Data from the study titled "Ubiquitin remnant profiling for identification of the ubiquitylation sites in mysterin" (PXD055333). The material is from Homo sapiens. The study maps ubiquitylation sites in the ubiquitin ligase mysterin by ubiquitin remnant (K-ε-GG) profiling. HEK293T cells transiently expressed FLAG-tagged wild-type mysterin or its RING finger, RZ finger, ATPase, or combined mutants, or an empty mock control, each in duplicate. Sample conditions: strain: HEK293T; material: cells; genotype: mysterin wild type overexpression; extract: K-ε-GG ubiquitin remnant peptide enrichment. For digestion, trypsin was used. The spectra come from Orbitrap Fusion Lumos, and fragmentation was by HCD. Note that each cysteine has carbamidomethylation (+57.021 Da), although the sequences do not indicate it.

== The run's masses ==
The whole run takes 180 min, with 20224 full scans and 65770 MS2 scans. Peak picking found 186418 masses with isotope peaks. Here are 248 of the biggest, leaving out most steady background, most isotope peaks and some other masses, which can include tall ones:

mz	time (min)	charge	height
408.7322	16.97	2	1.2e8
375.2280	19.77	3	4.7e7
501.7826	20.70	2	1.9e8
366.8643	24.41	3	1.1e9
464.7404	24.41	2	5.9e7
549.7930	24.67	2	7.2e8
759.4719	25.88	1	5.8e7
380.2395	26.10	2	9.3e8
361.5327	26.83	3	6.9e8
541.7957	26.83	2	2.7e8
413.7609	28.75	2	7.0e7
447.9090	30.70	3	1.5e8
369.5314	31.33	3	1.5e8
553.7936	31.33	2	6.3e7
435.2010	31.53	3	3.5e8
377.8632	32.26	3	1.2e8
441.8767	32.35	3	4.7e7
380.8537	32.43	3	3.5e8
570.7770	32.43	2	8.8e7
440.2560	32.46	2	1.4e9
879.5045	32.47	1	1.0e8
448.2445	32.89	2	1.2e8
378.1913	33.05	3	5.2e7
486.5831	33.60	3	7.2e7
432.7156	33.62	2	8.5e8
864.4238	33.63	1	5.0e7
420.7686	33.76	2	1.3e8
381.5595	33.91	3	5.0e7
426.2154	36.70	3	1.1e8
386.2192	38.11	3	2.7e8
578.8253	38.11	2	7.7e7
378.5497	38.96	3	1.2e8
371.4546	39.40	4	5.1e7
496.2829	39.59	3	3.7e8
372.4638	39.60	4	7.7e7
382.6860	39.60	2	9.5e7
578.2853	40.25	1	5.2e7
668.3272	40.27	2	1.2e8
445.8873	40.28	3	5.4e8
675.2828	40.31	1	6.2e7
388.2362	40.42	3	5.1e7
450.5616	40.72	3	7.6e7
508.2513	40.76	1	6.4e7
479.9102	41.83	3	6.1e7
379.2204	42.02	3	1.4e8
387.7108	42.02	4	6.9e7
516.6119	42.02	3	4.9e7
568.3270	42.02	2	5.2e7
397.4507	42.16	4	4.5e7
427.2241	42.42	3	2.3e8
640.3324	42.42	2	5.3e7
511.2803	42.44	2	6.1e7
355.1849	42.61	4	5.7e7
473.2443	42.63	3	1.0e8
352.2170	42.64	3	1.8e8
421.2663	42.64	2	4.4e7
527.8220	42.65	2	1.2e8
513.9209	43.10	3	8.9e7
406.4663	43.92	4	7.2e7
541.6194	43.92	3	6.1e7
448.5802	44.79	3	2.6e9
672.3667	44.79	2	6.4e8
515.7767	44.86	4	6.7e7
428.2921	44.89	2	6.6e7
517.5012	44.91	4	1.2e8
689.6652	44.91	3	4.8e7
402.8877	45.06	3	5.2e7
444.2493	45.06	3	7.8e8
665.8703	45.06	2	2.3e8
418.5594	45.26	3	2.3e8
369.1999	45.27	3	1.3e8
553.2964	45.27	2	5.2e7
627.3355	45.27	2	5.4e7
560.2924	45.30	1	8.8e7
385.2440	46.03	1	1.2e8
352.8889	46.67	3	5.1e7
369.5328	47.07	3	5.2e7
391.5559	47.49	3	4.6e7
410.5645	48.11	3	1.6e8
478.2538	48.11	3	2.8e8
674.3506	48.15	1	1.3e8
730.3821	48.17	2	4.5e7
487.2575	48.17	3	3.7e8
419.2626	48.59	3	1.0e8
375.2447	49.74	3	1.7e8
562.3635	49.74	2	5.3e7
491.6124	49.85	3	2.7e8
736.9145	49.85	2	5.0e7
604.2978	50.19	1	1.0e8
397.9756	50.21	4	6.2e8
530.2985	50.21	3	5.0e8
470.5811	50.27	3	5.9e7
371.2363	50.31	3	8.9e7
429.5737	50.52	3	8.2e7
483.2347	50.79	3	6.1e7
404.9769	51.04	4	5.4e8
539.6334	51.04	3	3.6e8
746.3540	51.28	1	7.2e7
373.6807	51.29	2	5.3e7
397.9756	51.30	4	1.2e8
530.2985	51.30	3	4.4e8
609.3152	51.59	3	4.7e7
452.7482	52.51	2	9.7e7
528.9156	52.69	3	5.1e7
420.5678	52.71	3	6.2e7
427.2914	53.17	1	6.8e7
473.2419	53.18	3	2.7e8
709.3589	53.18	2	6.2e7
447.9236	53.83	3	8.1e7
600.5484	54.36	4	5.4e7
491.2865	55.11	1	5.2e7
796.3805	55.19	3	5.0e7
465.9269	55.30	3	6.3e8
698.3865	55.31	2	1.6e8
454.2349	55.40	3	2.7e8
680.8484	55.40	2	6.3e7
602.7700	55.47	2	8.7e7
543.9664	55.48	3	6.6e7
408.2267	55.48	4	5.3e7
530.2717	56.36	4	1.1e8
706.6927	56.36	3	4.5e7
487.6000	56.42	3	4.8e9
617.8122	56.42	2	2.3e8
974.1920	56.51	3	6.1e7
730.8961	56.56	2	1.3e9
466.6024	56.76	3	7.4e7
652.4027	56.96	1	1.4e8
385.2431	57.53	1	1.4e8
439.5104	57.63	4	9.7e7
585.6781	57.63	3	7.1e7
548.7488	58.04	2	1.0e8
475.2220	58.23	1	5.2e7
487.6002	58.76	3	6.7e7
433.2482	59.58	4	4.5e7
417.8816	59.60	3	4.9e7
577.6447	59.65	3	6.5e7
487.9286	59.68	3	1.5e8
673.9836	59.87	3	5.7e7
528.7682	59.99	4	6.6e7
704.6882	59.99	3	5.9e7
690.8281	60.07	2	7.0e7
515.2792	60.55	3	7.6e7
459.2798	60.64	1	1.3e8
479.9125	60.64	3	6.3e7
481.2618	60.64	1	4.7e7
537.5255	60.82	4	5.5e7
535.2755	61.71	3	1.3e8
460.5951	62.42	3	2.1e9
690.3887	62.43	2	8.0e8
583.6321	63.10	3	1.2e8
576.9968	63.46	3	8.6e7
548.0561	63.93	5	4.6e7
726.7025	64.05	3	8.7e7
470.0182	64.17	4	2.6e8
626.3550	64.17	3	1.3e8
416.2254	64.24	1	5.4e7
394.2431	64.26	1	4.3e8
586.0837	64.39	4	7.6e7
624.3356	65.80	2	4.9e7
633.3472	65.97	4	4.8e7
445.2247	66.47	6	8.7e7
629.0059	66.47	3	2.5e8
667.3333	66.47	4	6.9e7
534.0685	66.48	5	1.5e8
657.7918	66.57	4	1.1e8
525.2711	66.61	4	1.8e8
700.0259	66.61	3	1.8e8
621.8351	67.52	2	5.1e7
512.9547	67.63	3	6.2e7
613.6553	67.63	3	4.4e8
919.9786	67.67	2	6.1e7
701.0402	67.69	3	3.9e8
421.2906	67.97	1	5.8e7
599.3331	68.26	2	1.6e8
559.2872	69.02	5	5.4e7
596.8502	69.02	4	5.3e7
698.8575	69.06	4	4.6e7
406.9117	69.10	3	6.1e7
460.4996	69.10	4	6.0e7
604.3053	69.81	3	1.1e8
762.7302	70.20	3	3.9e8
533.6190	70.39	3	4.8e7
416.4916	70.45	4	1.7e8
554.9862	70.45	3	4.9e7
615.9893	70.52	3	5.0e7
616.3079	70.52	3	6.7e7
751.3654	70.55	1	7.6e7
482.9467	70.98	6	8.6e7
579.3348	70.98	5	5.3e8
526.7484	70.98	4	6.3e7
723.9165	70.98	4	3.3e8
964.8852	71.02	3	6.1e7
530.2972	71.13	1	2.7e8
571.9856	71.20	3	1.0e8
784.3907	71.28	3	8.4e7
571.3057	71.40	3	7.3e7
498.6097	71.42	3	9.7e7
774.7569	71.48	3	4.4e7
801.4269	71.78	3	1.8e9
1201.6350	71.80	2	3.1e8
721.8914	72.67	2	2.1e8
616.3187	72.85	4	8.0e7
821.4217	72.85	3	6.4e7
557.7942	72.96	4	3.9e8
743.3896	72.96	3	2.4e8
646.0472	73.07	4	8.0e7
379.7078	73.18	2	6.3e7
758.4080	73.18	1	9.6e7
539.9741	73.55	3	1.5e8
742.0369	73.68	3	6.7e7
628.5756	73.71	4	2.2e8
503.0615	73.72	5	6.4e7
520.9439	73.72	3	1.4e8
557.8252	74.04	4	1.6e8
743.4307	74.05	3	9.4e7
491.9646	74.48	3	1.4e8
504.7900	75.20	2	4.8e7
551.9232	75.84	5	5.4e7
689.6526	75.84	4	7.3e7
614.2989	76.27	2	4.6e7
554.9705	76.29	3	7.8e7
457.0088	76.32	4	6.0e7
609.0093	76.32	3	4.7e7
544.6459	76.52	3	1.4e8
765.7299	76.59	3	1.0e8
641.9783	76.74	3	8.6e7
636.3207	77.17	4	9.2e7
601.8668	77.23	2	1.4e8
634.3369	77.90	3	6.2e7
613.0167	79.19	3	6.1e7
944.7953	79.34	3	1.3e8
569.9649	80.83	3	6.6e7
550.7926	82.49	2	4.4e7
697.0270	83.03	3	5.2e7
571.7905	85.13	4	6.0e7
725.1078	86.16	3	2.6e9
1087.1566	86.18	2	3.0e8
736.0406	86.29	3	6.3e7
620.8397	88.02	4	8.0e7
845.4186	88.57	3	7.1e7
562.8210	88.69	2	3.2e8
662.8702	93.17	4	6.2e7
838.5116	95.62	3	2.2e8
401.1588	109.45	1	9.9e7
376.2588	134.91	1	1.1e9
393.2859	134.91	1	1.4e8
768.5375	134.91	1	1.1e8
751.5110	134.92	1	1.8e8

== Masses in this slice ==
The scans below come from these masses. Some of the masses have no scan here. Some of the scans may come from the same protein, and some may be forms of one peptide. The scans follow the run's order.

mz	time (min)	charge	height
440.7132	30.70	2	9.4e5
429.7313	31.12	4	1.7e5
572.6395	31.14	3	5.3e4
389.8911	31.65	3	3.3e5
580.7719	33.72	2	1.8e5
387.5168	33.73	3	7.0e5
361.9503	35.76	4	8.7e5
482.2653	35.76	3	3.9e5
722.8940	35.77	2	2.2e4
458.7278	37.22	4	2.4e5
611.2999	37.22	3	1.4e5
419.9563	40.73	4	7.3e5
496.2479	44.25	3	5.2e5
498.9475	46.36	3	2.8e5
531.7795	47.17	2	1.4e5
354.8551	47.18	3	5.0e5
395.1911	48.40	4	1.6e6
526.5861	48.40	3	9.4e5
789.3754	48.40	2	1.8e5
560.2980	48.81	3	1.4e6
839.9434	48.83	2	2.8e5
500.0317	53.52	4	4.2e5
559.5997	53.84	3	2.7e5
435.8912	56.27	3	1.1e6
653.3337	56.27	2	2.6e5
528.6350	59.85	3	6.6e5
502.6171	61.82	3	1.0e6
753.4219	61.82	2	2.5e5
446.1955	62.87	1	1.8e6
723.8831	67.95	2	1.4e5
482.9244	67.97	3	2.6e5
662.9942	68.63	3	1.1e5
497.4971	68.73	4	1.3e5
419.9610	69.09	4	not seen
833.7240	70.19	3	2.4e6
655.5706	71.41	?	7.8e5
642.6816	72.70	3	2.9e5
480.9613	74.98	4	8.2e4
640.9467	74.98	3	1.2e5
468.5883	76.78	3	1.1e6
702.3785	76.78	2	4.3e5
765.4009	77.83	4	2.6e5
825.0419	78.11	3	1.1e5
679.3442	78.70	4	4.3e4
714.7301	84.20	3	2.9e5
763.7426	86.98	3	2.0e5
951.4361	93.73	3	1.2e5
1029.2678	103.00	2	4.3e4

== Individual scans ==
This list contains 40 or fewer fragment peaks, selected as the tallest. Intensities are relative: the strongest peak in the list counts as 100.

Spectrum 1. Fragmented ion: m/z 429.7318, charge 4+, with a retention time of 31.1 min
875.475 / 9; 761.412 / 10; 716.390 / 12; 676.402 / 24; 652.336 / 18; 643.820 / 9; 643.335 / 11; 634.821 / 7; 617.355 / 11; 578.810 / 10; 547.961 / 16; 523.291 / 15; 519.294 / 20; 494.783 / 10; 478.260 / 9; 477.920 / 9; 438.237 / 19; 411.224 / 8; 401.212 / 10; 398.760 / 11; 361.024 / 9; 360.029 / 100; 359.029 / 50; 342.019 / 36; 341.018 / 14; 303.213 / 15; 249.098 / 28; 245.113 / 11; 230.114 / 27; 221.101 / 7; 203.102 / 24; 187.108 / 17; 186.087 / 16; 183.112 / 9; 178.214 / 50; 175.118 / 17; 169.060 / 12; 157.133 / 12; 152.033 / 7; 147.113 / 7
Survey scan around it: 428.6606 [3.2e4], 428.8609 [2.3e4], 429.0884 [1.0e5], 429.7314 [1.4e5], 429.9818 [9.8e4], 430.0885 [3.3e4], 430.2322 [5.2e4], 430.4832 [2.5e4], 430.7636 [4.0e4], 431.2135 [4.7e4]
What each peak is: 169.060 = b2-NH3, 175.118 = y1, 186.087 = b2, 303.213 = y2, 438.237 = y6²⁺, 477.920 = y11³⁺, 494.783 = y7²⁺, 519.294 = y4, 523.291 = y8²⁺, 578.810 = y9-H2O²⁺, 643.335 = y10-H2O²⁺, 643.820 = y10-NH3²⁺, 652.336 = y10²⁺, 716.390 = y11²⁺, 761.412 = y5, 875.475 = y6
Proposed sequence: GQVKEEGINK[GG]SEKR, 99%
From: Poly [ADP-ribose] polymerase 1 (PARP1, P09874)

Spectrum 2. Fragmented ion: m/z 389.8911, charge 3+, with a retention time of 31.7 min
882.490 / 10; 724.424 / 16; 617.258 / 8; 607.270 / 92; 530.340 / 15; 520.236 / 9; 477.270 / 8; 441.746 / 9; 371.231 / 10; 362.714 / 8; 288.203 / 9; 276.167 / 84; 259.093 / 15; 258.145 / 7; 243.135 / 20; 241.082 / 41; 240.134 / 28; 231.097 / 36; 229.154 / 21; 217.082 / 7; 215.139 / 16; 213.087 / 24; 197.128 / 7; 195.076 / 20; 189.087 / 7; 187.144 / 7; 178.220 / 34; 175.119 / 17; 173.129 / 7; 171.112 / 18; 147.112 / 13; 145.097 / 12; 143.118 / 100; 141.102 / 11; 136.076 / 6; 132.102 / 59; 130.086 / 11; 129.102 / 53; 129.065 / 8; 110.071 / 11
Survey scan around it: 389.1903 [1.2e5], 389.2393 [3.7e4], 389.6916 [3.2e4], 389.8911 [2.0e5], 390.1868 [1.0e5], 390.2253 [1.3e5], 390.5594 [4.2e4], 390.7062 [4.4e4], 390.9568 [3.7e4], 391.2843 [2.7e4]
What each peak is: 110.071 = immonium H, 175.119 = y1, 187.144 = a2, 197.128 = b2-H2O, 215.139 = b2, 288.203 = y2, 362.714 = y5²⁺, 441.746 = y7²⁺, 477.270 = y8²⁺, 530.340 = y3, 724.424 = y5, 882.490 = y7
Proposed sequence: LTAGTGHK[GG]LR, 90%
From: Nuclear pore complex protein Nup160 (NUP160, Q12769)

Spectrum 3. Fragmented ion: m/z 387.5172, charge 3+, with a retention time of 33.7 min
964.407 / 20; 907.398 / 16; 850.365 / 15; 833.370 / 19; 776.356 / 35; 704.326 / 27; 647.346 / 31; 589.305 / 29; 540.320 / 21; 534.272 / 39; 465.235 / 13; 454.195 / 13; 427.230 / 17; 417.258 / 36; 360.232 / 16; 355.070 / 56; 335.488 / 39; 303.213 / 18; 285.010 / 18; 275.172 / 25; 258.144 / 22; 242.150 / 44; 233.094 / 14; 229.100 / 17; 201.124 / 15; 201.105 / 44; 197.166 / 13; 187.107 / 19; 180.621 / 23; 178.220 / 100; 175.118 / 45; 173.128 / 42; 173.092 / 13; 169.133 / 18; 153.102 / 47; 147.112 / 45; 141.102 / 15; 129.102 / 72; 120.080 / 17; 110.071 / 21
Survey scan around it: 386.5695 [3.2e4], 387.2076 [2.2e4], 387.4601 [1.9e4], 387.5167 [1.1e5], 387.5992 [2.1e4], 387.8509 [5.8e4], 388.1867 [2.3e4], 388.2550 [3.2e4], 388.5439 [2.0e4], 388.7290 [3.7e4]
What each peak is: 169.133 = a2, 175.118 = y1, 417.258 = y2, 589.305 = y4, 704.326 = y5, 833.370 = y6, 964.407 = y7
Proposed sequence: VPMEDGDK[GG]R, 99%
From: Bone marrow stromal antigen 2 (BST2, Q10589)

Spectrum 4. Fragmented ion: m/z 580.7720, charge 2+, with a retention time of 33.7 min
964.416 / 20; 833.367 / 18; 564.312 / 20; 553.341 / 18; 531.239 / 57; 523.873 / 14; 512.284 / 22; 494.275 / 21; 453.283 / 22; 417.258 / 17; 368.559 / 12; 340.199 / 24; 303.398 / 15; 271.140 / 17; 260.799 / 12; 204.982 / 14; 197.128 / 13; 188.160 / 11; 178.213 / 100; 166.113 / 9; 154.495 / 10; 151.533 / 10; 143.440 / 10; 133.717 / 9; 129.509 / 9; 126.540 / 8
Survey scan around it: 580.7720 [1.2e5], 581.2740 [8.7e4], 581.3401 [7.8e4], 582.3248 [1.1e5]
Same neutral mass as scan 3, in a different charge state and at about the same time. Recurring here: that scan's y2, y6 and y7.
What each peak is: 197.128 = b2, 417.258 = y2, 531.239 = y8²⁺, 833.367 = y6, 964.416 = y7
Proposed sequence: VPMEDGDK[GG]R, 99%
From: Bone marrow stromal antigen 2 (BST2, Q10589)

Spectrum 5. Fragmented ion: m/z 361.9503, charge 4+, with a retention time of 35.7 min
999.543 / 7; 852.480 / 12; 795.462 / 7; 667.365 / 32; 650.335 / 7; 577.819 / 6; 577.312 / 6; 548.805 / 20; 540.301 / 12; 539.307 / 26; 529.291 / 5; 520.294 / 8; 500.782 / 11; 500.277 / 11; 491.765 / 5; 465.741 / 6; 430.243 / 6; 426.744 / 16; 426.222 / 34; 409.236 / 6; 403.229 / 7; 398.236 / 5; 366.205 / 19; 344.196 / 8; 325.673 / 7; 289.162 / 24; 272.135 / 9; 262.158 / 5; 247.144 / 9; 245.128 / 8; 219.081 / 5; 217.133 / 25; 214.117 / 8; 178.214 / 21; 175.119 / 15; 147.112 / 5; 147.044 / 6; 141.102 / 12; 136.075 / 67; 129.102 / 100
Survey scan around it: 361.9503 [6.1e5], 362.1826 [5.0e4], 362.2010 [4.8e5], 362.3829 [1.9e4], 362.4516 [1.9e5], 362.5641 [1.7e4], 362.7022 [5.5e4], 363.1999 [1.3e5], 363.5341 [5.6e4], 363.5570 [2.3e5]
What each peak is: 136.075 = immonium Y, 175.119 = y1, 272.135 = y2-NH3, 289.162 = y2, 325.673 = b4²⁺, 398.236 = y6²⁺, 426.222 = y3, 520.294 = y8²⁺, 539.307 = y4, 650.335 = b4, 667.365 = y5, 795.462 = y6
Proposed sequence: YK[GG]PFKQLHNR, 95%
From: Poly [ADP-ribose] polymerase 1 (PARP1, P09874)

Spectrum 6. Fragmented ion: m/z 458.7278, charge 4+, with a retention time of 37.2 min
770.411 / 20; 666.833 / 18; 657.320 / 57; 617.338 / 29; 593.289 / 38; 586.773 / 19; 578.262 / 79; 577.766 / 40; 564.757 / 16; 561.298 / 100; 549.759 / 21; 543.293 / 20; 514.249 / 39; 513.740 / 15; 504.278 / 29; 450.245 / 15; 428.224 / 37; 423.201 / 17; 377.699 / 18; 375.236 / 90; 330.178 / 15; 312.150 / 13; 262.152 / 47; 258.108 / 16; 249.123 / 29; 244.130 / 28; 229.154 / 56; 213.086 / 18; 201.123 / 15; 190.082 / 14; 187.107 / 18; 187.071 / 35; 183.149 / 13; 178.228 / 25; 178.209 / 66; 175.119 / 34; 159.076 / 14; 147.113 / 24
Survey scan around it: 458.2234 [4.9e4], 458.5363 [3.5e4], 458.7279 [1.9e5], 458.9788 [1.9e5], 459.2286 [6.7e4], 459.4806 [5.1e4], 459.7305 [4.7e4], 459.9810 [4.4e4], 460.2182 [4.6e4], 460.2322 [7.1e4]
What each peak is: 159.076 = internal GE-CO, 175.119 = y1, 187.071 = internal GE, 201.123 = internal LS, 244.130 = y4-NH3²⁺, 258.108 = b2, 262.152 = y2, 375.236 = y3, 504.278 = y4, 513.740 = b9-NH3²⁺, 543.293 = y5-H2O, 561.298 = y5, 577.766 = b10-H2O²⁺, 578.262 = b10-NH3²⁺, 586.773 = b10²⁺, 666.833 = y13²⁺
Proposed sequence: QEK[GG]GGSRGEEVGELSR, 99%
From: 2',3'-cyclic-nucleotide 3'-phosphodiesterase (CNP, P09543)

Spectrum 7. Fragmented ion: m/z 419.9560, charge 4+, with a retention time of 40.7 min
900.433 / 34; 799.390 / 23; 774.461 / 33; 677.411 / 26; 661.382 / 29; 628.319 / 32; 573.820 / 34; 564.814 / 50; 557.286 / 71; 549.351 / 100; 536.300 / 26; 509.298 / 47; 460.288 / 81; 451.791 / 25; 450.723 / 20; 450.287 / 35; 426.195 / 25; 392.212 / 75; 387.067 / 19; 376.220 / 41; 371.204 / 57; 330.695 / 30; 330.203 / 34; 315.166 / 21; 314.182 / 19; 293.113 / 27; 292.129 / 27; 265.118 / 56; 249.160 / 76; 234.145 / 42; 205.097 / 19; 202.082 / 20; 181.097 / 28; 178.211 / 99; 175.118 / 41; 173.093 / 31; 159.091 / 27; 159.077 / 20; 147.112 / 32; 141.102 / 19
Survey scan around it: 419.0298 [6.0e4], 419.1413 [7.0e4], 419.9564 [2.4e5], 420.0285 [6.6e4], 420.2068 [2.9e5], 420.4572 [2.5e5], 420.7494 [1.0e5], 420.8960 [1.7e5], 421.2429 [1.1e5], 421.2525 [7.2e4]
What each peak is: 147.112 = y1, 159.091 = immonium W, 234.145 = y2, 249.160 = a2, 371.204 = y3, 450.723 = y8²⁺, 557.286 = y4, 628.319 = y5, 799.390 = y7, 900.433 = y8
Proposed sequence: LYEEK[GG]TGNAWHSK, 99%
From: Poly [ADP-ribose] polymerase 1 (PARP1, P09874)

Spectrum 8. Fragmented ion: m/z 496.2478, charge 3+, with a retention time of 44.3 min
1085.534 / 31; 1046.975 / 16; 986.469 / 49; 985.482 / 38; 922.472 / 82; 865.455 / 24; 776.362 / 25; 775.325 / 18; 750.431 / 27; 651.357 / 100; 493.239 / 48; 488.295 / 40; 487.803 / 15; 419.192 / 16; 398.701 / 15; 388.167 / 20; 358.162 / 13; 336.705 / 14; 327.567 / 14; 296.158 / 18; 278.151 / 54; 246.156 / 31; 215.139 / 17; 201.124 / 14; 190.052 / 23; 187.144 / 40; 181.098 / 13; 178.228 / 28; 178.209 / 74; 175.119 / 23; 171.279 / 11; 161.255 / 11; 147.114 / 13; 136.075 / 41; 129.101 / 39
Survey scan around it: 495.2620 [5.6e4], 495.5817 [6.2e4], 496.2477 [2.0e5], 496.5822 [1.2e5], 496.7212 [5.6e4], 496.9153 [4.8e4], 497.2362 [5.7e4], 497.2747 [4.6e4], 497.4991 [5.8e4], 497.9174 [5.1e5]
What each peak is: 129.101 = a2, 136.075 = immonium Y, 175.119 = y1, 246.156 = y2, 488.295 = y3, 651.357 = y4, 750.431 = y5, 865.455 = y6, 922.472 = y7, 1085.534 = y8
Proposed sequence: VGSGTYGDVYK[GG]AR, 99%
From: Mitogen-activated protein kinase kinase kinase kinase 5 (MAP4K5, Q9Y4K4)

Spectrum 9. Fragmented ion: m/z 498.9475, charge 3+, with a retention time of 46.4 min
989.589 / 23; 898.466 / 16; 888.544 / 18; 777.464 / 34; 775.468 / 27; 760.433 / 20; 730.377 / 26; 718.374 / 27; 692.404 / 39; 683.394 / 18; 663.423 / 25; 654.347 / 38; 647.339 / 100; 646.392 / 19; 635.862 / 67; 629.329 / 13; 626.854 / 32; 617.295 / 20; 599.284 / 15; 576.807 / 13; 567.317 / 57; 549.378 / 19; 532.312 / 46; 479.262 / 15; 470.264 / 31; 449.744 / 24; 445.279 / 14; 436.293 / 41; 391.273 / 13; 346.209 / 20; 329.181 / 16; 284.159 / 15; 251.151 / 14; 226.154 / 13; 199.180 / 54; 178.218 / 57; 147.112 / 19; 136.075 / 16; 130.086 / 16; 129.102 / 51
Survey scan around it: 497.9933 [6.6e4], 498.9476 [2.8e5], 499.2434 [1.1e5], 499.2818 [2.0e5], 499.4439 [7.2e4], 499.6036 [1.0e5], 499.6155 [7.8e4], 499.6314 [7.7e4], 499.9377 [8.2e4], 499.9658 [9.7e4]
What each peak is: 129.102 = y1-H2O, 130.086 = y1-NH3, 147.112 = y1, 226.154 = b2, 329.181 = y3-NH3, 346.209 = y3, 436.293 = b4, 445.279 = y4, 532.312 = y5, 549.378 = b5, 629.329 = y6-H2O, 646.392 = b6-NH3, 647.339 = y6, 663.423 = b6, 718.374 = y7, 760.433 = b7-NH3, 777.464 = b7
Proposed sequence: KPPLLNNADSVQAK, 99%
From: Poly [ADP-ribose] polymerase 1 (PARP1, P09874)

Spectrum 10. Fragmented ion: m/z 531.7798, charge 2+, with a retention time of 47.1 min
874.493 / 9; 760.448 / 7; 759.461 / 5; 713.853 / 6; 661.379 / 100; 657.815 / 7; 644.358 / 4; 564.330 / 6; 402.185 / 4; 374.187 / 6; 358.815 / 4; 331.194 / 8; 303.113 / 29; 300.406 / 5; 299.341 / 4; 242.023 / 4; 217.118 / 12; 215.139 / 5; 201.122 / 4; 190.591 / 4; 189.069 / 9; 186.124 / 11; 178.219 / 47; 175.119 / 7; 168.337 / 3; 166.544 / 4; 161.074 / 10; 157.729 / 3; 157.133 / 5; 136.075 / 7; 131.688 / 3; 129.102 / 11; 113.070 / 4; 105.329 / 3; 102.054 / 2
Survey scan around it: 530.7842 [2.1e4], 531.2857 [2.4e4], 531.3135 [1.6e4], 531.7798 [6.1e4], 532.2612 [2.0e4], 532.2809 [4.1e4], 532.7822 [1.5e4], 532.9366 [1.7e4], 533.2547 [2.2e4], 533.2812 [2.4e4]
What each peak is: 161.074 = a2, 175.119 = y1, 189.069 = b2, 303.113 = b3, 331.194 = y4²⁺, 374.187 = a4, 402.185 = b4, 564.330 = y3, 644.358 = y4-NH3, 661.379 = y4, 760.448 = y5, 874.493 = y6
Proposed sequence: GMNVPFK[GG]R, 99%
From: Ragulator complex protein LAMTOR4 (LAMTOR4, Q0VGL1)

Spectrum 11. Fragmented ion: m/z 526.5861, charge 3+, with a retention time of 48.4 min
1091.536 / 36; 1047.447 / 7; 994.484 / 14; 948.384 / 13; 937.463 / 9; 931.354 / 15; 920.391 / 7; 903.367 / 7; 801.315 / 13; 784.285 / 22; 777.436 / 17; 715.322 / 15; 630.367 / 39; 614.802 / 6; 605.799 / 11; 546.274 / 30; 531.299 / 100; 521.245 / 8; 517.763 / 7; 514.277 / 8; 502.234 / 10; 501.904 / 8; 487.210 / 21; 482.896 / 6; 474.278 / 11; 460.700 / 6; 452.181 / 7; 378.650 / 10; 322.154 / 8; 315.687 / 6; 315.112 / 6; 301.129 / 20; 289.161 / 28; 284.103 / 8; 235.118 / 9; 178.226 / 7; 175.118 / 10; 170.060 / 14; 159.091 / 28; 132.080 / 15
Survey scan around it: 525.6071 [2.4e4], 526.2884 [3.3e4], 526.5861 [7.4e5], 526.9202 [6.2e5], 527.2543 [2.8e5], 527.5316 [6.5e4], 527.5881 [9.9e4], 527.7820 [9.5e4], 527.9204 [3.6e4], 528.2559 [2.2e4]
What each peak is: 159.091 = immonium W, 175.118 = y1, 235.118 = internal HP, 289.161 = y2, 301.129 = internal YH, 315.112 = internal PGC, 315.687 = y4²⁺, 322.154 = a2, 487.210 = b3, 514.277 = y3-NH3, 531.299 = y3, 546.274 = y8²⁺, 614.802 = y9²⁺, 630.367 = y4, 777.436 = y5, 801.315 = b6, 920.391 = a7, 937.463 = y6, 948.384 = b7, 994.484 = y7, 1047.447 = b8, 1091.536 = y8
Proposed sequence: WYHPGCFVK[GG]NR, 99%
From: Poly [ADP-ribose] polymerase 1 (PARP1, P09874)

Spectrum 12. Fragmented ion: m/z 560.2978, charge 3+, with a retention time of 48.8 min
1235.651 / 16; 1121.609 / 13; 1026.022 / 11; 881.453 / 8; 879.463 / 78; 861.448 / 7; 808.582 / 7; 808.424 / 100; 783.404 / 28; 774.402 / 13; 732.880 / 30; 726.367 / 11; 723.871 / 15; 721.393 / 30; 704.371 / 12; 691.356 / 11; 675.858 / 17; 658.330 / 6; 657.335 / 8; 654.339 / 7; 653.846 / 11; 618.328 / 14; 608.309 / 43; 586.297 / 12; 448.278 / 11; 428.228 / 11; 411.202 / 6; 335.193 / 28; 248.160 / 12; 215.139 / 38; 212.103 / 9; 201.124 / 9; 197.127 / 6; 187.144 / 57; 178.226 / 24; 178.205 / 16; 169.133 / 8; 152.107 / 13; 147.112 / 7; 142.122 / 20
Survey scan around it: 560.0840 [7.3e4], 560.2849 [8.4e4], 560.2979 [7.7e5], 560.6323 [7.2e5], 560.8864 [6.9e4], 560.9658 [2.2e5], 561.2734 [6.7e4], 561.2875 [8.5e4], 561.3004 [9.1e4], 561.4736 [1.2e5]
What each peak is: 147.112 = y1, 187.144 = a2, 197.127 = b2-H2O, 201.124 = internal SL, 215.139 = b2, 248.160 = y2, 335.193 = y3, 428.228 = internal ANK[GG], 448.278 = y4, 608.309 = y5, 618.328 = y10²⁺, 653.846 = y11²⁺, 704.371 = y12²⁺, 721.393 = y6, 723.871 = y13-H2O²⁺, 732.880 = y13²⁺, 774.402 = y14-H2O²⁺, 783.404 = y14²⁺, 808.424 = y7, 861.448 = y8-H2O, 879.463 = y8, 1121.609 = y9, 1235.651 = y10
Proposed sequence: LTGTANK[GG]ASLCISTK, 99%
From: Poly [ADP-ribose] polymerase 1 (PARP1, P09874)

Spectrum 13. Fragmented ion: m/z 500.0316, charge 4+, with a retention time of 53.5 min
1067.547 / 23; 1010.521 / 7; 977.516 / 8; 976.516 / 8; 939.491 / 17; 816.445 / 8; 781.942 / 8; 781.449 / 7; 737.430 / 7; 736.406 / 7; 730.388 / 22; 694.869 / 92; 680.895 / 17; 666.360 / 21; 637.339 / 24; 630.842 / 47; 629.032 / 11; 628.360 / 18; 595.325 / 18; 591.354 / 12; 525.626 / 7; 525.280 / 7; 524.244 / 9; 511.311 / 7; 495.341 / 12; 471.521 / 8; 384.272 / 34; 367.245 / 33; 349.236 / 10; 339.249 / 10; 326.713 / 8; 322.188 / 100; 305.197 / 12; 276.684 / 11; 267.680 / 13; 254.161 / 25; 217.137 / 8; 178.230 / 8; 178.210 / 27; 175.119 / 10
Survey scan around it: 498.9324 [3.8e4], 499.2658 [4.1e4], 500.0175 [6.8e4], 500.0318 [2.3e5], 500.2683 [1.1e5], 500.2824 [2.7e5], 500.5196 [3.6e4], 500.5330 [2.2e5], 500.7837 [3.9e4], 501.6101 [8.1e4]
What each peak is: 175.119 = y1, 254.161 = b2, 305.197 = b4²⁺, 322.188 = y2, 339.249 = a3, 349.236 = b3-H2O, 367.245 = b3, 511.311 = b9²⁺, 524.244 = y4, 595.325 = y10²⁺, 630.842 = y11²⁺, 637.339 = y5, 666.360 = y12²⁺, 680.895 = b12²⁺, 694.869 = y13²⁺, 737.430 = b6, 976.516 = y8, 977.516 = y8 isotope
Proposed sequence: RPIK[GG]GAAGRPLELSDFR, 99%
From: Lamina-associated polypeptide 2, isoforms beta/gamma (TMPO, P42167)

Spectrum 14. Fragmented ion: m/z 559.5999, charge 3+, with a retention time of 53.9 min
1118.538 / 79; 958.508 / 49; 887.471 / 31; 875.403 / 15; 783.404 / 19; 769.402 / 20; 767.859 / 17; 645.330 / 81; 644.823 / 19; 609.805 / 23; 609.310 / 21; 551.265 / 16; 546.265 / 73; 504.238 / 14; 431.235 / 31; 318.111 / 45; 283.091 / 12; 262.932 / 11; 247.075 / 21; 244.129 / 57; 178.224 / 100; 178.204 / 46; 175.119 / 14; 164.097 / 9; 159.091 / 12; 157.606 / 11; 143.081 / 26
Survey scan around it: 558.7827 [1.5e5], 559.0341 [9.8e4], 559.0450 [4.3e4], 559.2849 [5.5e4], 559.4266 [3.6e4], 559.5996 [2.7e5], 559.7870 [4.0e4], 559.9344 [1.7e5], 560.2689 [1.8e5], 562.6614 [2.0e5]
What each peak is: 143.081 = b2, 175.119 = y1, 247.075 = internal MD, 318.111 = internal AMD, 431.235 = y4, 546.265 = y5, 551.265 = y9-NH3²⁺, 609.310 = y10²⁺, 644.823 = y11²⁺, 645.330 = y6, 767.859 = y13²⁺, 887.471 = y7, 958.508 = y8, 1118.538 = y9
Proposed sequence: AAMDAVCAK[GG]VDAANR, 99%
From: N-alpha-acetyltransferase 40 (NAA40, Q86UY6)

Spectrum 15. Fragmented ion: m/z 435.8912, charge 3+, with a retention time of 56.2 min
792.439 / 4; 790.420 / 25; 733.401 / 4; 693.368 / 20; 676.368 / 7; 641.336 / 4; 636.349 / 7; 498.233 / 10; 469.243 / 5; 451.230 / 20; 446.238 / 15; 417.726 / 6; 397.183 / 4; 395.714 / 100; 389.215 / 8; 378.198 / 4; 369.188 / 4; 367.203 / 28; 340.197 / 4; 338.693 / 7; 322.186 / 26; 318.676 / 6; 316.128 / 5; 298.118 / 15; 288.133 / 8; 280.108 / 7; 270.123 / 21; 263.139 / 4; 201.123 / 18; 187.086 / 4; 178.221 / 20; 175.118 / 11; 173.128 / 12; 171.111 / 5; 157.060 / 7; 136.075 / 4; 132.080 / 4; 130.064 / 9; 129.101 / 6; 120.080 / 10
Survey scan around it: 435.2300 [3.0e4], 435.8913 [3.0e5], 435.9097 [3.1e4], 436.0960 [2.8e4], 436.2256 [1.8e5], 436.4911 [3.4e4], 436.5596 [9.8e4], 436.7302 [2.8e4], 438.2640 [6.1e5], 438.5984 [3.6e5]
What each peak is: 120.080 = immonium F, 173.128 = internal VT-CO, 175.118 = y1, 201.123 = internal VT, 288.133 = a2, 298.118 = b2-H2O, 316.128 = b2, 322.186 = y2, 340.197 = internal PK[GG], 395.714 = y5²⁺, 397.183 = b3-H2O, 446.238 = y6²⁺, 451.230 = y3, 469.243 = internal PK[GG]E, 498.233 = b4-H2O, 693.368 = y4, 790.420 = y5
Proposed sequence: EWVTPK[GG]EFR, 99%
From: Poly [ADP-ribose] polymerase 1 (PARP1, P09874)

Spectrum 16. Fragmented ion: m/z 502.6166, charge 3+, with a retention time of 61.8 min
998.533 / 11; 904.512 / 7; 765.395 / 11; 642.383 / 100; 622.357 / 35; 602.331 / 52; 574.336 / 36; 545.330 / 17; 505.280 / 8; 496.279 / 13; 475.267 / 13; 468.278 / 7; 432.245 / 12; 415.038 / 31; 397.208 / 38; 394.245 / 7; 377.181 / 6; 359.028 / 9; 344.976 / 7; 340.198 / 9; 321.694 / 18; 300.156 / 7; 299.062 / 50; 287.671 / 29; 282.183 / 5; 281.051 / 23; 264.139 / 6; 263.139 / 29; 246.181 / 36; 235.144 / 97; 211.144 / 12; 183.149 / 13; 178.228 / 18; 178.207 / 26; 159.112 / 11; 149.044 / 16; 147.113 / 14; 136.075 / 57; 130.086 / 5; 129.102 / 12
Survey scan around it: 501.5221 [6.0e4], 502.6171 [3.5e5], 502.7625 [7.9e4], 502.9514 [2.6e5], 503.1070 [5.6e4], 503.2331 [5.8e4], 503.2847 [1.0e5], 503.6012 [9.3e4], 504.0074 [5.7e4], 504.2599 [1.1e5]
What each peak is: 129.102 = y1-H2O, 130.086 = y1-NH3, 136.075 = immonium Y, 147.113 = y1, 183.149 = internal PL-CO, 211.144 = internal PL, 235.144 = a2, 246.181 = y2, 263.139 = b2, 282.183 = internal PLA, 300.156 = internal LAD, 321.694 = y6²⁺, 340.198 = internal PK[GG], 397.208 = internal PLAD, 432.245 = y4, 496.279 = internal PLADV, 505.280 = internal K[GG]YV, 545.330 = y5, 574.336 = a4, 602.331 = b4, 622.357 = y10²⁺, 642.383 = y6, 765.395 = b5, 904.512 = y8
Proposed sequence: YVPK[GG]YVPLADVK, 99%
From: Lamina-associated polypeptide 2, isoforms beta/gamma (TMPO, P42167)

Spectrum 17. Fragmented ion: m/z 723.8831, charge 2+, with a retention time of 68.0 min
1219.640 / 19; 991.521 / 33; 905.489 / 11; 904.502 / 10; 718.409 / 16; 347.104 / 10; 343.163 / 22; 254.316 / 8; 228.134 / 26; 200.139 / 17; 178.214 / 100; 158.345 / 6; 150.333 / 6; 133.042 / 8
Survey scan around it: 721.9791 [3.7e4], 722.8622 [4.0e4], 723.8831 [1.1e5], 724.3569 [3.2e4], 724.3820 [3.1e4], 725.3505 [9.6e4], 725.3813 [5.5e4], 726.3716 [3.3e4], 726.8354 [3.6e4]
What each peak is: 200.139 = a2, 228.134 = b2, 343.163 = b3, 718.409 = y5, 904.502 = y6, 991.521 = y7, 1219.640 = y9
Proposed sequence: NLDLSWSELK[GG]K, 85%; else NLDLSWSELKK[GG], 15%
Same sequence; the site is what is uncertain.
From: Nuclear pore complex protein Nup160 (NUP160, Q12769)

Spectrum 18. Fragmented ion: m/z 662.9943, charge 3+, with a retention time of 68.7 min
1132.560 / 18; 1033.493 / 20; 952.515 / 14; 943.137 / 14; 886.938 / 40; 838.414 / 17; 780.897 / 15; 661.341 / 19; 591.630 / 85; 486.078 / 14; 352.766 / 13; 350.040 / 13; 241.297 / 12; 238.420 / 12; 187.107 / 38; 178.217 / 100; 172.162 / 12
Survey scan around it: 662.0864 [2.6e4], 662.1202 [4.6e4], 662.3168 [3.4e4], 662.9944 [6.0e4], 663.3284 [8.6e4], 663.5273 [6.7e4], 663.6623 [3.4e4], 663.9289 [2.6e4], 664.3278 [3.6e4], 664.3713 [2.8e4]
What each peak is: 187.107 = a2, 591.630 = y14³⁺, 661.341 = y5, 780.897 = y12²⁺, 838.414 = y13²⁺, 886.938 = y14²⁺, 1033.493 = y9, 1132.560 = y10
Proposed sequence: DVPDWK[GG]VGESVFHTTR, 90%
From: NADH dehydrogenase [ubiquinone] 1 alpha subcomplex subunit 13 (NDUFA13, Q9P0J0)

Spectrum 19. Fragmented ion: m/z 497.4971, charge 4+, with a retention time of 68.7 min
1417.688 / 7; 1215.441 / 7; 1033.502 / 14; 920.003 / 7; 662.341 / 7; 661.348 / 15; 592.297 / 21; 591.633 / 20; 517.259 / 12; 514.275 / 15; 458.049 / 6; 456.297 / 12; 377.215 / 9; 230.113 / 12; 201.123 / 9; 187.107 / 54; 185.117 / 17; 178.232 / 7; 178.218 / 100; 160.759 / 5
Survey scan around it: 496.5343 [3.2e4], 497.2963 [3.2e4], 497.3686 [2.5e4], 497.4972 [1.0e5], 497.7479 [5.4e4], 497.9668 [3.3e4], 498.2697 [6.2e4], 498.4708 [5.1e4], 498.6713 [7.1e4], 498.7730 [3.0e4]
Same neutral mass as scan 18, at another charge and at about the same time. The peaks in common include scan 18's y5, y9 and y14³⁺.
What each peak is: 187.107 = a2, 377.215 = y3, 514.275 = y4, 517.259 = y9²⁺, 591.633 = y14³⁺, 661.348 = y5, 1033.502 = y9
Proposed sequence: DVPDWK[GG]VGESVFHTTR, 90%
From: NADH dehydrogenase [ubiquinone] 1 alpha subcomplex subunit 13 (NDUFA13, Q9P0J0)

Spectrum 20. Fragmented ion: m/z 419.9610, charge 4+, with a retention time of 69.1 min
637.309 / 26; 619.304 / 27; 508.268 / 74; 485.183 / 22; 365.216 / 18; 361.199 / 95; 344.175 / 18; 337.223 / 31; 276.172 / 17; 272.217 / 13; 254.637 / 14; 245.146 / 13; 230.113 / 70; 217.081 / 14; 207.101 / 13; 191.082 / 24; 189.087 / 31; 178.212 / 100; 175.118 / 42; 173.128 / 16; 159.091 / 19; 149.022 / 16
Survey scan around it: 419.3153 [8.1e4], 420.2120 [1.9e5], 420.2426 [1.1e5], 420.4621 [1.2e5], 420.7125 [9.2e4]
What each peak is: 159.091 = immonium W, 175.118 = y1, 189.087 = a2, 217.081 = b2, 254.637 = y3²⁺, 344.175 = y2-NH3, 361.199 = y2, 485.183 = b4, 508.268 = y3, 619.304 = y4-H2O, 637.309 = y4
Proposed sequence: SEMHLK[GG]SLEFWR, 99%
From: Zinc finger MYM-type protein 1 (ZMYM1, Q5SVZ6)

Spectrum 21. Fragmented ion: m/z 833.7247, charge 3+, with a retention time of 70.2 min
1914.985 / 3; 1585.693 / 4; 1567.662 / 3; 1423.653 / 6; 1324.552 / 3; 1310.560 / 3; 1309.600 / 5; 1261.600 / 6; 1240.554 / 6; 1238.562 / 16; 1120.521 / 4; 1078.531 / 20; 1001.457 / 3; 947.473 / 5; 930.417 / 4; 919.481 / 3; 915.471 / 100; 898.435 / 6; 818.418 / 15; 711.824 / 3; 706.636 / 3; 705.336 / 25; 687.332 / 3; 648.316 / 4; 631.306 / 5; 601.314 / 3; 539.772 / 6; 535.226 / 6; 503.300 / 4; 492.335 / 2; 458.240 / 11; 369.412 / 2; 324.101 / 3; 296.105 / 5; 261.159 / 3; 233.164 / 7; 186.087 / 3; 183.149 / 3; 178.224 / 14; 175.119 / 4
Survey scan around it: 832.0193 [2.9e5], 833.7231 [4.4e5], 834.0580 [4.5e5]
What each peak is: 175.119 = y1, 186.087 = internal NA, 233.164 = a2, 261.159 = b2, 296.105 = internal CY-CO, 324.101 = internal CY, 458.240 = y8²⁺, 503.300 = b3, 535.226 = y4, 539.772 = y9²⁺, 631.306 = b10²⁺, 648.316 = y5, 687.332 = y6-H2O, 705.336 = y6, 818.418 = y7, 898.435 = y8-NH3, 915.471 = y8, 919.481 = a7, 947.473 = b7, 1078.531 = y9, 1238.562 = y10, 1261.600 = b10, 1309.600 = y11, 1423.653 = y12, 1567.662 = b12-NH3
Proposed sequence: IFK[GG]GCNIENACYPLGICAER, 99%
From: Cytidine deaminase (CDA, P32320)

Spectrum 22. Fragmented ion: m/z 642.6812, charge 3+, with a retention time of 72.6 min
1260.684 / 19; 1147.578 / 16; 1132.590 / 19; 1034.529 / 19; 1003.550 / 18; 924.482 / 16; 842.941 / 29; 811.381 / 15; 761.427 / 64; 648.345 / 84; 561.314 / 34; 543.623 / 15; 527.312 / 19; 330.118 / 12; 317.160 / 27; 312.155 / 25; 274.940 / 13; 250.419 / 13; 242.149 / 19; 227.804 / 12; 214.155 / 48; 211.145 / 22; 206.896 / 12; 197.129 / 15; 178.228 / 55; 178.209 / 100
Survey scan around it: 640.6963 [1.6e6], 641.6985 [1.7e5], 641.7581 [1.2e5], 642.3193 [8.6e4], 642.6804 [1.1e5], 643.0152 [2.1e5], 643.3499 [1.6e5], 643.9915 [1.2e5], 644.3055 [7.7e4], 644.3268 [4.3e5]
What each peak is: 197.129 = internal PV, 211.145 = internal LP, 214.155 = a2, 242.149 = b2, 312.155 = internal PVD, 561.314 = y4, 648.345 = y5, 761.427 = y6, 842.941 = y14²⁺, 1003.550 = y8, 1034.529 = b9-H2O, 1132.590 = y9, 1147.578 = b10-H2O, 1260.684 = b11-H2O
Proposed sequence: QLPVDIQEEILSGK[GG]SR, 90%
From: DNA polymerase iota (POLI, Q9UNA4)

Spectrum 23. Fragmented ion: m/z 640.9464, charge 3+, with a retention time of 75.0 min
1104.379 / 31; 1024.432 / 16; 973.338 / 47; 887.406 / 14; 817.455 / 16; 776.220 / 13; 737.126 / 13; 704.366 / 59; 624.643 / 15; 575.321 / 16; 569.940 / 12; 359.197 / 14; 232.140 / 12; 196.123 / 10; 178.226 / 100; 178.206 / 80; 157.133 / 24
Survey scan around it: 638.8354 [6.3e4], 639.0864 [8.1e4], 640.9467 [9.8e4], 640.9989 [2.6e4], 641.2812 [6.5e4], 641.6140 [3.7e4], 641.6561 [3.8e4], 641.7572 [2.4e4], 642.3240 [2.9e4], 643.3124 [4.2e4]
What each peak is: 232.140 = y2, 575.321 = y4, 704.366 = y5, 817.455 = y6, 973.338 = b8, 1104.379 = b9
Proposed sequence: DAMHEMEEMIETK[GG]GR, 90%
From: Nucleolar protein 14 (NOP14, P78316)

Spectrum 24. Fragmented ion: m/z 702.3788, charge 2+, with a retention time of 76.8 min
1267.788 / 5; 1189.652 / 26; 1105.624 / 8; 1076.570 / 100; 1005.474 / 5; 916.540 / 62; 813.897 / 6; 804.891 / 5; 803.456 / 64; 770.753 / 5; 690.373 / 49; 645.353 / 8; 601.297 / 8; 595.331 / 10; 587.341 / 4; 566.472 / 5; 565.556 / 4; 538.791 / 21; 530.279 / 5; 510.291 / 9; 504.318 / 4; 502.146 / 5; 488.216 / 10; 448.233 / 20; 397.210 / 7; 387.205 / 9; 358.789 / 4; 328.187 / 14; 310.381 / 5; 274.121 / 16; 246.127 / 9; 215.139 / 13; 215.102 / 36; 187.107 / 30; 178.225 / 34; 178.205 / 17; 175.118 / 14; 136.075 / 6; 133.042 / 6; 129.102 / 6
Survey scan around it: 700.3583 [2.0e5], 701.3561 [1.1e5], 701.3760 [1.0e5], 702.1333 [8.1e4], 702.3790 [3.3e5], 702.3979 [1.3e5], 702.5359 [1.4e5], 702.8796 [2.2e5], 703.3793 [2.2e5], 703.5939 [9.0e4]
What each peak is: 133.042 = immonium C(cam), 175.118 = y1, 187.107 = a2, 215.102 = b2, 246.127 = internal IC-CO, 274.121 = internal IC, 328.187 = b3, 387.205 = internal ICL, 448.233 = y3, 488.216 = b4, 530.279 = y7-NH3²⁺, 538.791 = y7²⁺, 595.331 = y8²⁺, 601.297 = b5, 690.373 = y4, 803.456 = y5, 916.540 = y6, 1076.570 = y7, 1189.652 = y8
Proposed sequence: DVICLIK[GG]CLR, 99%
From: Nuclear pore complex protein Nup160 (NUP160, Q12769)

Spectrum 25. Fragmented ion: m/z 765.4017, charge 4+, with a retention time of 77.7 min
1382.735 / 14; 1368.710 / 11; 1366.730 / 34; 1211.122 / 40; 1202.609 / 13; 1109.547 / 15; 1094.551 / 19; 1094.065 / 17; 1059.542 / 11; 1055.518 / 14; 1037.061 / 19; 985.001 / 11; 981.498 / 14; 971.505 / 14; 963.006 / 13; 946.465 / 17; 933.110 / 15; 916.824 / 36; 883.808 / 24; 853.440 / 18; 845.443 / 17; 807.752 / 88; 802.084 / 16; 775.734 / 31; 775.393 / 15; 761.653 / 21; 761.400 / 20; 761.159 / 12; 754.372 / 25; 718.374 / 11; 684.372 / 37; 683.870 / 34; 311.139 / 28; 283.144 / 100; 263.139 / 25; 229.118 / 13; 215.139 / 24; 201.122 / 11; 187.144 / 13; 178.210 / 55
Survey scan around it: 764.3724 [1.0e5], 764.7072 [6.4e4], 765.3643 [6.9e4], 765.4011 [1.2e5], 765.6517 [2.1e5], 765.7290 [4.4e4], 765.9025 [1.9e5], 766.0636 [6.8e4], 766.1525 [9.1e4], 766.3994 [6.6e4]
What each peak is: 187.144 = internal TL-CO, 201.122 = y2-NH3, 215.139 = internal TL, 283.144 = a2, 311.139 = b2, 683.870 = y13²⁺, 684.372 = y13²⁺ isotope, 718.374 = y7, 775.393 = y20³⁺, 775.734 = y20³⁺ isotope, 807.752 = y21³⁺, 845.443 = y22³⁺, 916.824 = y24³⁺, 946.465 = y9, 963.006 = y17²⁺, 971.505 = b25³⁺, 1059.542 = y10, 1094.065 = y19²⁺, 1202.609 = y21-NH3²⁺, 1211.122 = y21²⁺, 1366.730 = y13
Proposed sequence: FYTLIPHDFGMK[GG]KPPLLNNADSVQAK, 55%; else FYTLIPHDFGMKK[GG]PPLLNNADSVQAK, 35%
Same sequence; the site is what is uncertain.
From: Poly [ADP-ribose] polymerase 1 (PARP1, P09874)

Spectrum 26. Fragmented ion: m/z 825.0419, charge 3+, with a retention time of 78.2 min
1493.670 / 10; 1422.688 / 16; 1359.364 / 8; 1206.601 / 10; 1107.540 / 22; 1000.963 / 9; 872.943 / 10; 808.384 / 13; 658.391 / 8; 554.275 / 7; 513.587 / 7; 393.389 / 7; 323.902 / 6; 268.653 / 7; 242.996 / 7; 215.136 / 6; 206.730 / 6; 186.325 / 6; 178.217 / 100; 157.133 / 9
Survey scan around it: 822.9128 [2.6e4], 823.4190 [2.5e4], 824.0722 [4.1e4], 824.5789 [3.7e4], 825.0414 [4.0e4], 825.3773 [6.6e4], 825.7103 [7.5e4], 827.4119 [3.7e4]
What each peak is: 157.133 = a2, 554.275 = y8²⁺, 808.384 = y6, 1107.540 = y8, 1206.601 = y9, 1422.688 = y11
Proposed sequence: ALECFCQAASEVGK[GG]EEFLDR, 60%; else another sequence or form, 40%
From: Nuclear pore complex protein Nup160 (NUP160, Q12769), if the peptide is right

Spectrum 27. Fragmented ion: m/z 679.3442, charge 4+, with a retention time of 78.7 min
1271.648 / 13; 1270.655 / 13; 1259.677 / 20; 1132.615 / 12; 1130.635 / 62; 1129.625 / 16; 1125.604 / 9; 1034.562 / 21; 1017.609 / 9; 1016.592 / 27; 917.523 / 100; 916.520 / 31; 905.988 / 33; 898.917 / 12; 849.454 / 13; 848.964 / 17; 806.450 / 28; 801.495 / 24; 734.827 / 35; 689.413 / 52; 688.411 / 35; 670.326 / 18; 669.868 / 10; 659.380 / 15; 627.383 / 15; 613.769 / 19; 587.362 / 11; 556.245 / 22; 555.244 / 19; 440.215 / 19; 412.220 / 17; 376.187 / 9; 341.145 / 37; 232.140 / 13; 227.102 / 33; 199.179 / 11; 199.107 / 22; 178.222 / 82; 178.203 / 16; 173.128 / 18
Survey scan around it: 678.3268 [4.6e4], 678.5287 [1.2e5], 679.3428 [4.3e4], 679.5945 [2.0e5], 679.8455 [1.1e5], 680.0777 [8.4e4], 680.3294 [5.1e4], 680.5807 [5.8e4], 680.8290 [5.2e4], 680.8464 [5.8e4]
What each peak is: 376.187 = internal DIF, 556.245 = b10²⁺, 613.769 = b11²⁺, 659.380 = y4, 734.827 = b13²⁺, 806.450 = y5, 1034.562 = y7, 1129.625 = y8-H2O, 1130.635 = y8-NH3
Proposed sequence: NTHATTHNAYDLEVIDIFK[GG]IER, 90%
From: Poly [ADP-ribose] polymerase 1 (PARP1, P09874)

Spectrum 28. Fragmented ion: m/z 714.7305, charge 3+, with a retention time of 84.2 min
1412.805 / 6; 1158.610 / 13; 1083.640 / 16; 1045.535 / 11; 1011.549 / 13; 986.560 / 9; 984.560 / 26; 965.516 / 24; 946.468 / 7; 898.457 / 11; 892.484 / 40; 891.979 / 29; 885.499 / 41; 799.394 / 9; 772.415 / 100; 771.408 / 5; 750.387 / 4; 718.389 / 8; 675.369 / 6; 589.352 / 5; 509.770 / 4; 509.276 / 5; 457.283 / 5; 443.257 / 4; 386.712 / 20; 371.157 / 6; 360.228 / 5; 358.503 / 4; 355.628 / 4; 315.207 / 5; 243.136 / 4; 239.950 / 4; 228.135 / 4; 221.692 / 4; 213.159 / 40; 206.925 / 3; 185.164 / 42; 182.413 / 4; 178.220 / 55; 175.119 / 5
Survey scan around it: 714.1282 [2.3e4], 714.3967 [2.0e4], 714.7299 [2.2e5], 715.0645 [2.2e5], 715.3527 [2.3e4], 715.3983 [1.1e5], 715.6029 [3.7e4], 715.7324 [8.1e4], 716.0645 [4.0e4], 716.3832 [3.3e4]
What each peak is: 175.119 = y1, 185.164 = a2, 213.159 = b2, 228.135 = internal NL, 360.228 = b3, 371.157 = internal PTGD, 386.712 = y6²⁺, 443.257 = y7²⁺, 457.283 = b4, 675.369 = y5, 772.415 = y6, 799.394 = b8-H2O, 885.499 = y7, 891.979 = y15²⁺, 892.484 = y15²⁺ isotope, 965.516 = y16²⁺, 984.560 = y8, 1083.640 = y9, 1158.610 = b10, 1412.805 = y11
Proposed sequence: VIFPTGDSK[GG]VVLPCNLLR, 99%
From: DNA-directed RNA polymerase II subunit RPB1 (POLR2A, P24928)

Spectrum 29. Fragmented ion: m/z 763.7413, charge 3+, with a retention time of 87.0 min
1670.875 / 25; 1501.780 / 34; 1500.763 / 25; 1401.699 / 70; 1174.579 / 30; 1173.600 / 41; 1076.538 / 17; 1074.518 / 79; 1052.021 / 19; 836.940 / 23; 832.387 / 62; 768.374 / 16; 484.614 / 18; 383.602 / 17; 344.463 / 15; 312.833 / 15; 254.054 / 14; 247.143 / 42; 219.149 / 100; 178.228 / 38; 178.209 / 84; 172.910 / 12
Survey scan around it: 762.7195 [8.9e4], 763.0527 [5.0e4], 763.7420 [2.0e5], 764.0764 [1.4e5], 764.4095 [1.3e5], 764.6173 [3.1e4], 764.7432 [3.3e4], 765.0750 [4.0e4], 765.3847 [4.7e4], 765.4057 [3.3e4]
What each peak is: 219.149 = a2, 247.143 = b2, 832.387 = y7, 1074.518 = y8, 1173.600 = y9, 1401.699 = y11, 1500.763 = y12, 1670.875 = y14
Proposed sequence: VFSATLGLVDIVK[GG]GTNSYYK, 90%
From: Poly [ADP-ribose] polymerase 1 (PARP1, P09874)

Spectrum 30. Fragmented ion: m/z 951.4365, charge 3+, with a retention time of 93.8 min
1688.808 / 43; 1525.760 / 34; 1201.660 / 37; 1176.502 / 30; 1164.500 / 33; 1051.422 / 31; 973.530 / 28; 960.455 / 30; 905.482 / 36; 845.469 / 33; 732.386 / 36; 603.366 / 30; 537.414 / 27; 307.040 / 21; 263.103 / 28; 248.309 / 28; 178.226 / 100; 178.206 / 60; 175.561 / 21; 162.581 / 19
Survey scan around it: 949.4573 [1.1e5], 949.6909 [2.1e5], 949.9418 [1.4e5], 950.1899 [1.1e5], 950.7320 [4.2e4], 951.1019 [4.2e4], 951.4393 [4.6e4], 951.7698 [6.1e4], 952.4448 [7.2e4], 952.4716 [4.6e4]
What each peak is: 263.103 = b2, 603.366 = y4, 732.386 = y5, 845.469 = y6, 973.530 = y7, 1051.422 = b9, 1164.500 = b10, 1201.660 = y9
Proposed sequence: FDVECGDEVLYCYEVQLESK[GG]VR as its M+1 isotope, 90%
From: N-alpha-acetyltransferase 40 (NAA40, Q86UY6)

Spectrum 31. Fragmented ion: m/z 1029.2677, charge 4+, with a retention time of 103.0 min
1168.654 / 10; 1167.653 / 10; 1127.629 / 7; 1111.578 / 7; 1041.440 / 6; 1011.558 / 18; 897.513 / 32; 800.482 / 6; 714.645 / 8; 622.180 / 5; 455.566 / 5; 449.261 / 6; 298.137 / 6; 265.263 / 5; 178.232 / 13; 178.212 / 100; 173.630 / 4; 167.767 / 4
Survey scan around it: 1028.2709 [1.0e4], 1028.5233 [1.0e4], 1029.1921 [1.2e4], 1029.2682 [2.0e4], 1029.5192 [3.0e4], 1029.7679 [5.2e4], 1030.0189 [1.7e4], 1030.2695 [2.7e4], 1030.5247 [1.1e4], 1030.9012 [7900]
What each peak is: 449.261 = y9²⁺, 897.513 = y9, 1011.558 = y10, 1041.440 = b9-NH3, 1127.629 = y20²⁺, 1167.653 = y12, 1168.654 = y12 isotope
Proposed sequence: QEDKDDLDVTELTNEDLLDQLVK[GG]YGVNPGPIVGTTR, 40%; else QEDK[GG]DDLDVTELTNEDLLDQLVKYGVNPGPIVGTTR, 20%; else another sequence or form, 40%
Same sequence; the site is what is uncertain.
From: Lamina-associated polypeptide 2, isoforms beta/gamma (TMPO, P42167), if the peptide is right

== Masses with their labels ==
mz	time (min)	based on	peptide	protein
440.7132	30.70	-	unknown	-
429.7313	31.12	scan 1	GQVKEEGINK[GG]SEKR	PARP1
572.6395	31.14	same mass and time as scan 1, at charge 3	GQVKEEGINK[GG]SEKR	PARP1
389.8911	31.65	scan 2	LTAGTGHK[GG]LR	NUP160
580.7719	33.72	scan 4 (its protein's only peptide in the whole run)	VPMEDGDK[GG]R	BST2 (rests on one peptide)
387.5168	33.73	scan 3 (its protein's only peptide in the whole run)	VPMEDGDK[GG]R	BST2 (rests on one peptide)
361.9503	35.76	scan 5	YK[GG]PFKQLHNR	PARP1
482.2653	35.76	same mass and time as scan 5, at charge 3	YK[GG]PFKQLHNR	PARP1
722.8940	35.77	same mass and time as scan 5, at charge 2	YK[GG]PFKQLHNR	PARP1
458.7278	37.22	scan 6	QEK[GG]GGSRGEEVGELSR	CNP
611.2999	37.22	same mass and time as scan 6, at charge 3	QEK[GG]GGSRGEEVGELSR	CNP
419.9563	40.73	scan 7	LYEEK[GG]TGNAWHSK	PARP1
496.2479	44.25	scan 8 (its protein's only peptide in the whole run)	VGSGTYGDVYK[GG]AR	MAP4K5 (rests on one peptide)
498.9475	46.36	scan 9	KPPLLNNADSVQAK	PARP1
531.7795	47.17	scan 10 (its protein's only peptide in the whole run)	GMNVPFK[GG]R	LAMTOR4 (rests on one peptide)
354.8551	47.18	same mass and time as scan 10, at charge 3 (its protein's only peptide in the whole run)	GMNVPFK[GG]R	LAMTOR4 (rests on one peptide)
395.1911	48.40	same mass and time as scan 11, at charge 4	WYHPGCFVK[GG]NR	PARP1
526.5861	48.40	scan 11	WYHPGCFVK[GG]NR	PARP1
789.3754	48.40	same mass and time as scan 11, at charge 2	WYHPGCFVK[GG]NR	PARP1
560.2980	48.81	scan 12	LTGTANK[GG]ASLCISTK	PARP1
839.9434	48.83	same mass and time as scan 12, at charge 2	LTGTANK[GG]ASLCISTK	PARP1
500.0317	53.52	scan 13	RPIK[GG]GAAGRPLELSDFR	TMPO
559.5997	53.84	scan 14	AAMDAVCAK[GG]VDAANR	NAA40
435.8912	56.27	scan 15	EWVTPK[GG]EFR	PARP1
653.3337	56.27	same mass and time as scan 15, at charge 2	EWVTPK[GG]EFR	PARP1
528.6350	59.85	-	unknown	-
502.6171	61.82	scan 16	YVPK[GG]YVPLADVK	TMPO
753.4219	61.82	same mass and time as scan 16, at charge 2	YVPK[GG]YVPLADVK	TMPO
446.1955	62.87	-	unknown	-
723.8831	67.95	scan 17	NLDLSWSELK[GG]K (site uncertain)	NUP160
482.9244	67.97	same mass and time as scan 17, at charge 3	NLDLSWSELK[GG]K (site uncertain)	NUP160
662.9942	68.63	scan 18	DVPDWK[GG]VGESVFHTTR	NDUFA13
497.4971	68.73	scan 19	DVPDWK[GG]VGESVFHTTR	NDUFA13
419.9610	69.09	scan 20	SEMHLK[GG]SLEFWR	ZMYM1
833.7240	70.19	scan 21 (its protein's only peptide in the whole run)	IFK[GG]GCNIENACYPLGICAER	CDA (rests on one peptide)
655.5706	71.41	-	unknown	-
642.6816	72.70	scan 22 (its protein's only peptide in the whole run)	QLPVDIQEEILSGK[GG]SR	POLI (rests on one peptide)
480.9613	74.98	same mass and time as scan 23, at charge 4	DAMHEMEEMIETK[GG]GR	NOP14
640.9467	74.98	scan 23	DAMHEMEEMIETK[GG]GR	NOP14
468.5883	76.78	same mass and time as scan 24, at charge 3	DVICLIK[GG]CLR	NUP160
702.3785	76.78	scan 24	DVICLIK[GG]CLR	NUP160
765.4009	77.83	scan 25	FYTLIPHDFGMK[GG]KPPLLNNADSVQAK (site uncertain)	PARP1
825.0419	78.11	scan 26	ALECFCQAASEVGK[GG]EEFLDR (uncertain)	NUP160, if the peptide is right
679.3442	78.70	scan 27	NTHATTHNAYDLEVIDIFK[GG]IER	PARP1
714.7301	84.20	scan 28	VIFPTGDSK[GG]VVLPCNLLR	POLR2A
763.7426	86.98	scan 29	VFSATLGLVDIVK[GG]GTNSYYK	PARP1
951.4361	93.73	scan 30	FDVECGDEVLYCYEVQLESK[GG]VR as its M+1 isotope	NAA40
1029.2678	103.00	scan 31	QEDKDDLDVTELTNEDLLDQLVK[GG]YGVNPGPIVGTTR (only a guess)	TMPO, if the peptide is right

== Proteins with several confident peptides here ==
- Scans 1, 5, 7, 9, 11, 12, 15, 25, 27 and 29: 10 peptides of Poly [ADP-ribose] polymerase 1 (PARP1, P09874). These scans cover residues 157-167, 332-340, 419-433, 509-522, 552-571, 617-629, 736-761, 820-841 and 848-857 of its 1014 residues.
- Scans 2, 17 and 24: 3 peptides of Nuclear pore complex protein Nup160 (NUP160, Q12769). These scans cover residues 336-345, 486-496 and 602-611 of its 1436 residues. Scan 26 may belong here too.
- Scans 13 and 16: 2 peptides of Lamina-associated polypeptide 2, isoforms beta/gamma (TMPO, P42167). These scans cover residues 365-381 and 390-401 of its 454 residues. Scan 31 may belong here too.
- Scans 14 and 30: 2 peptides of N-alpha-acetyltransferase 40 (NAA40, Q86UY6). These scans cover residues 20-34 and 126-147 of its 237 residues.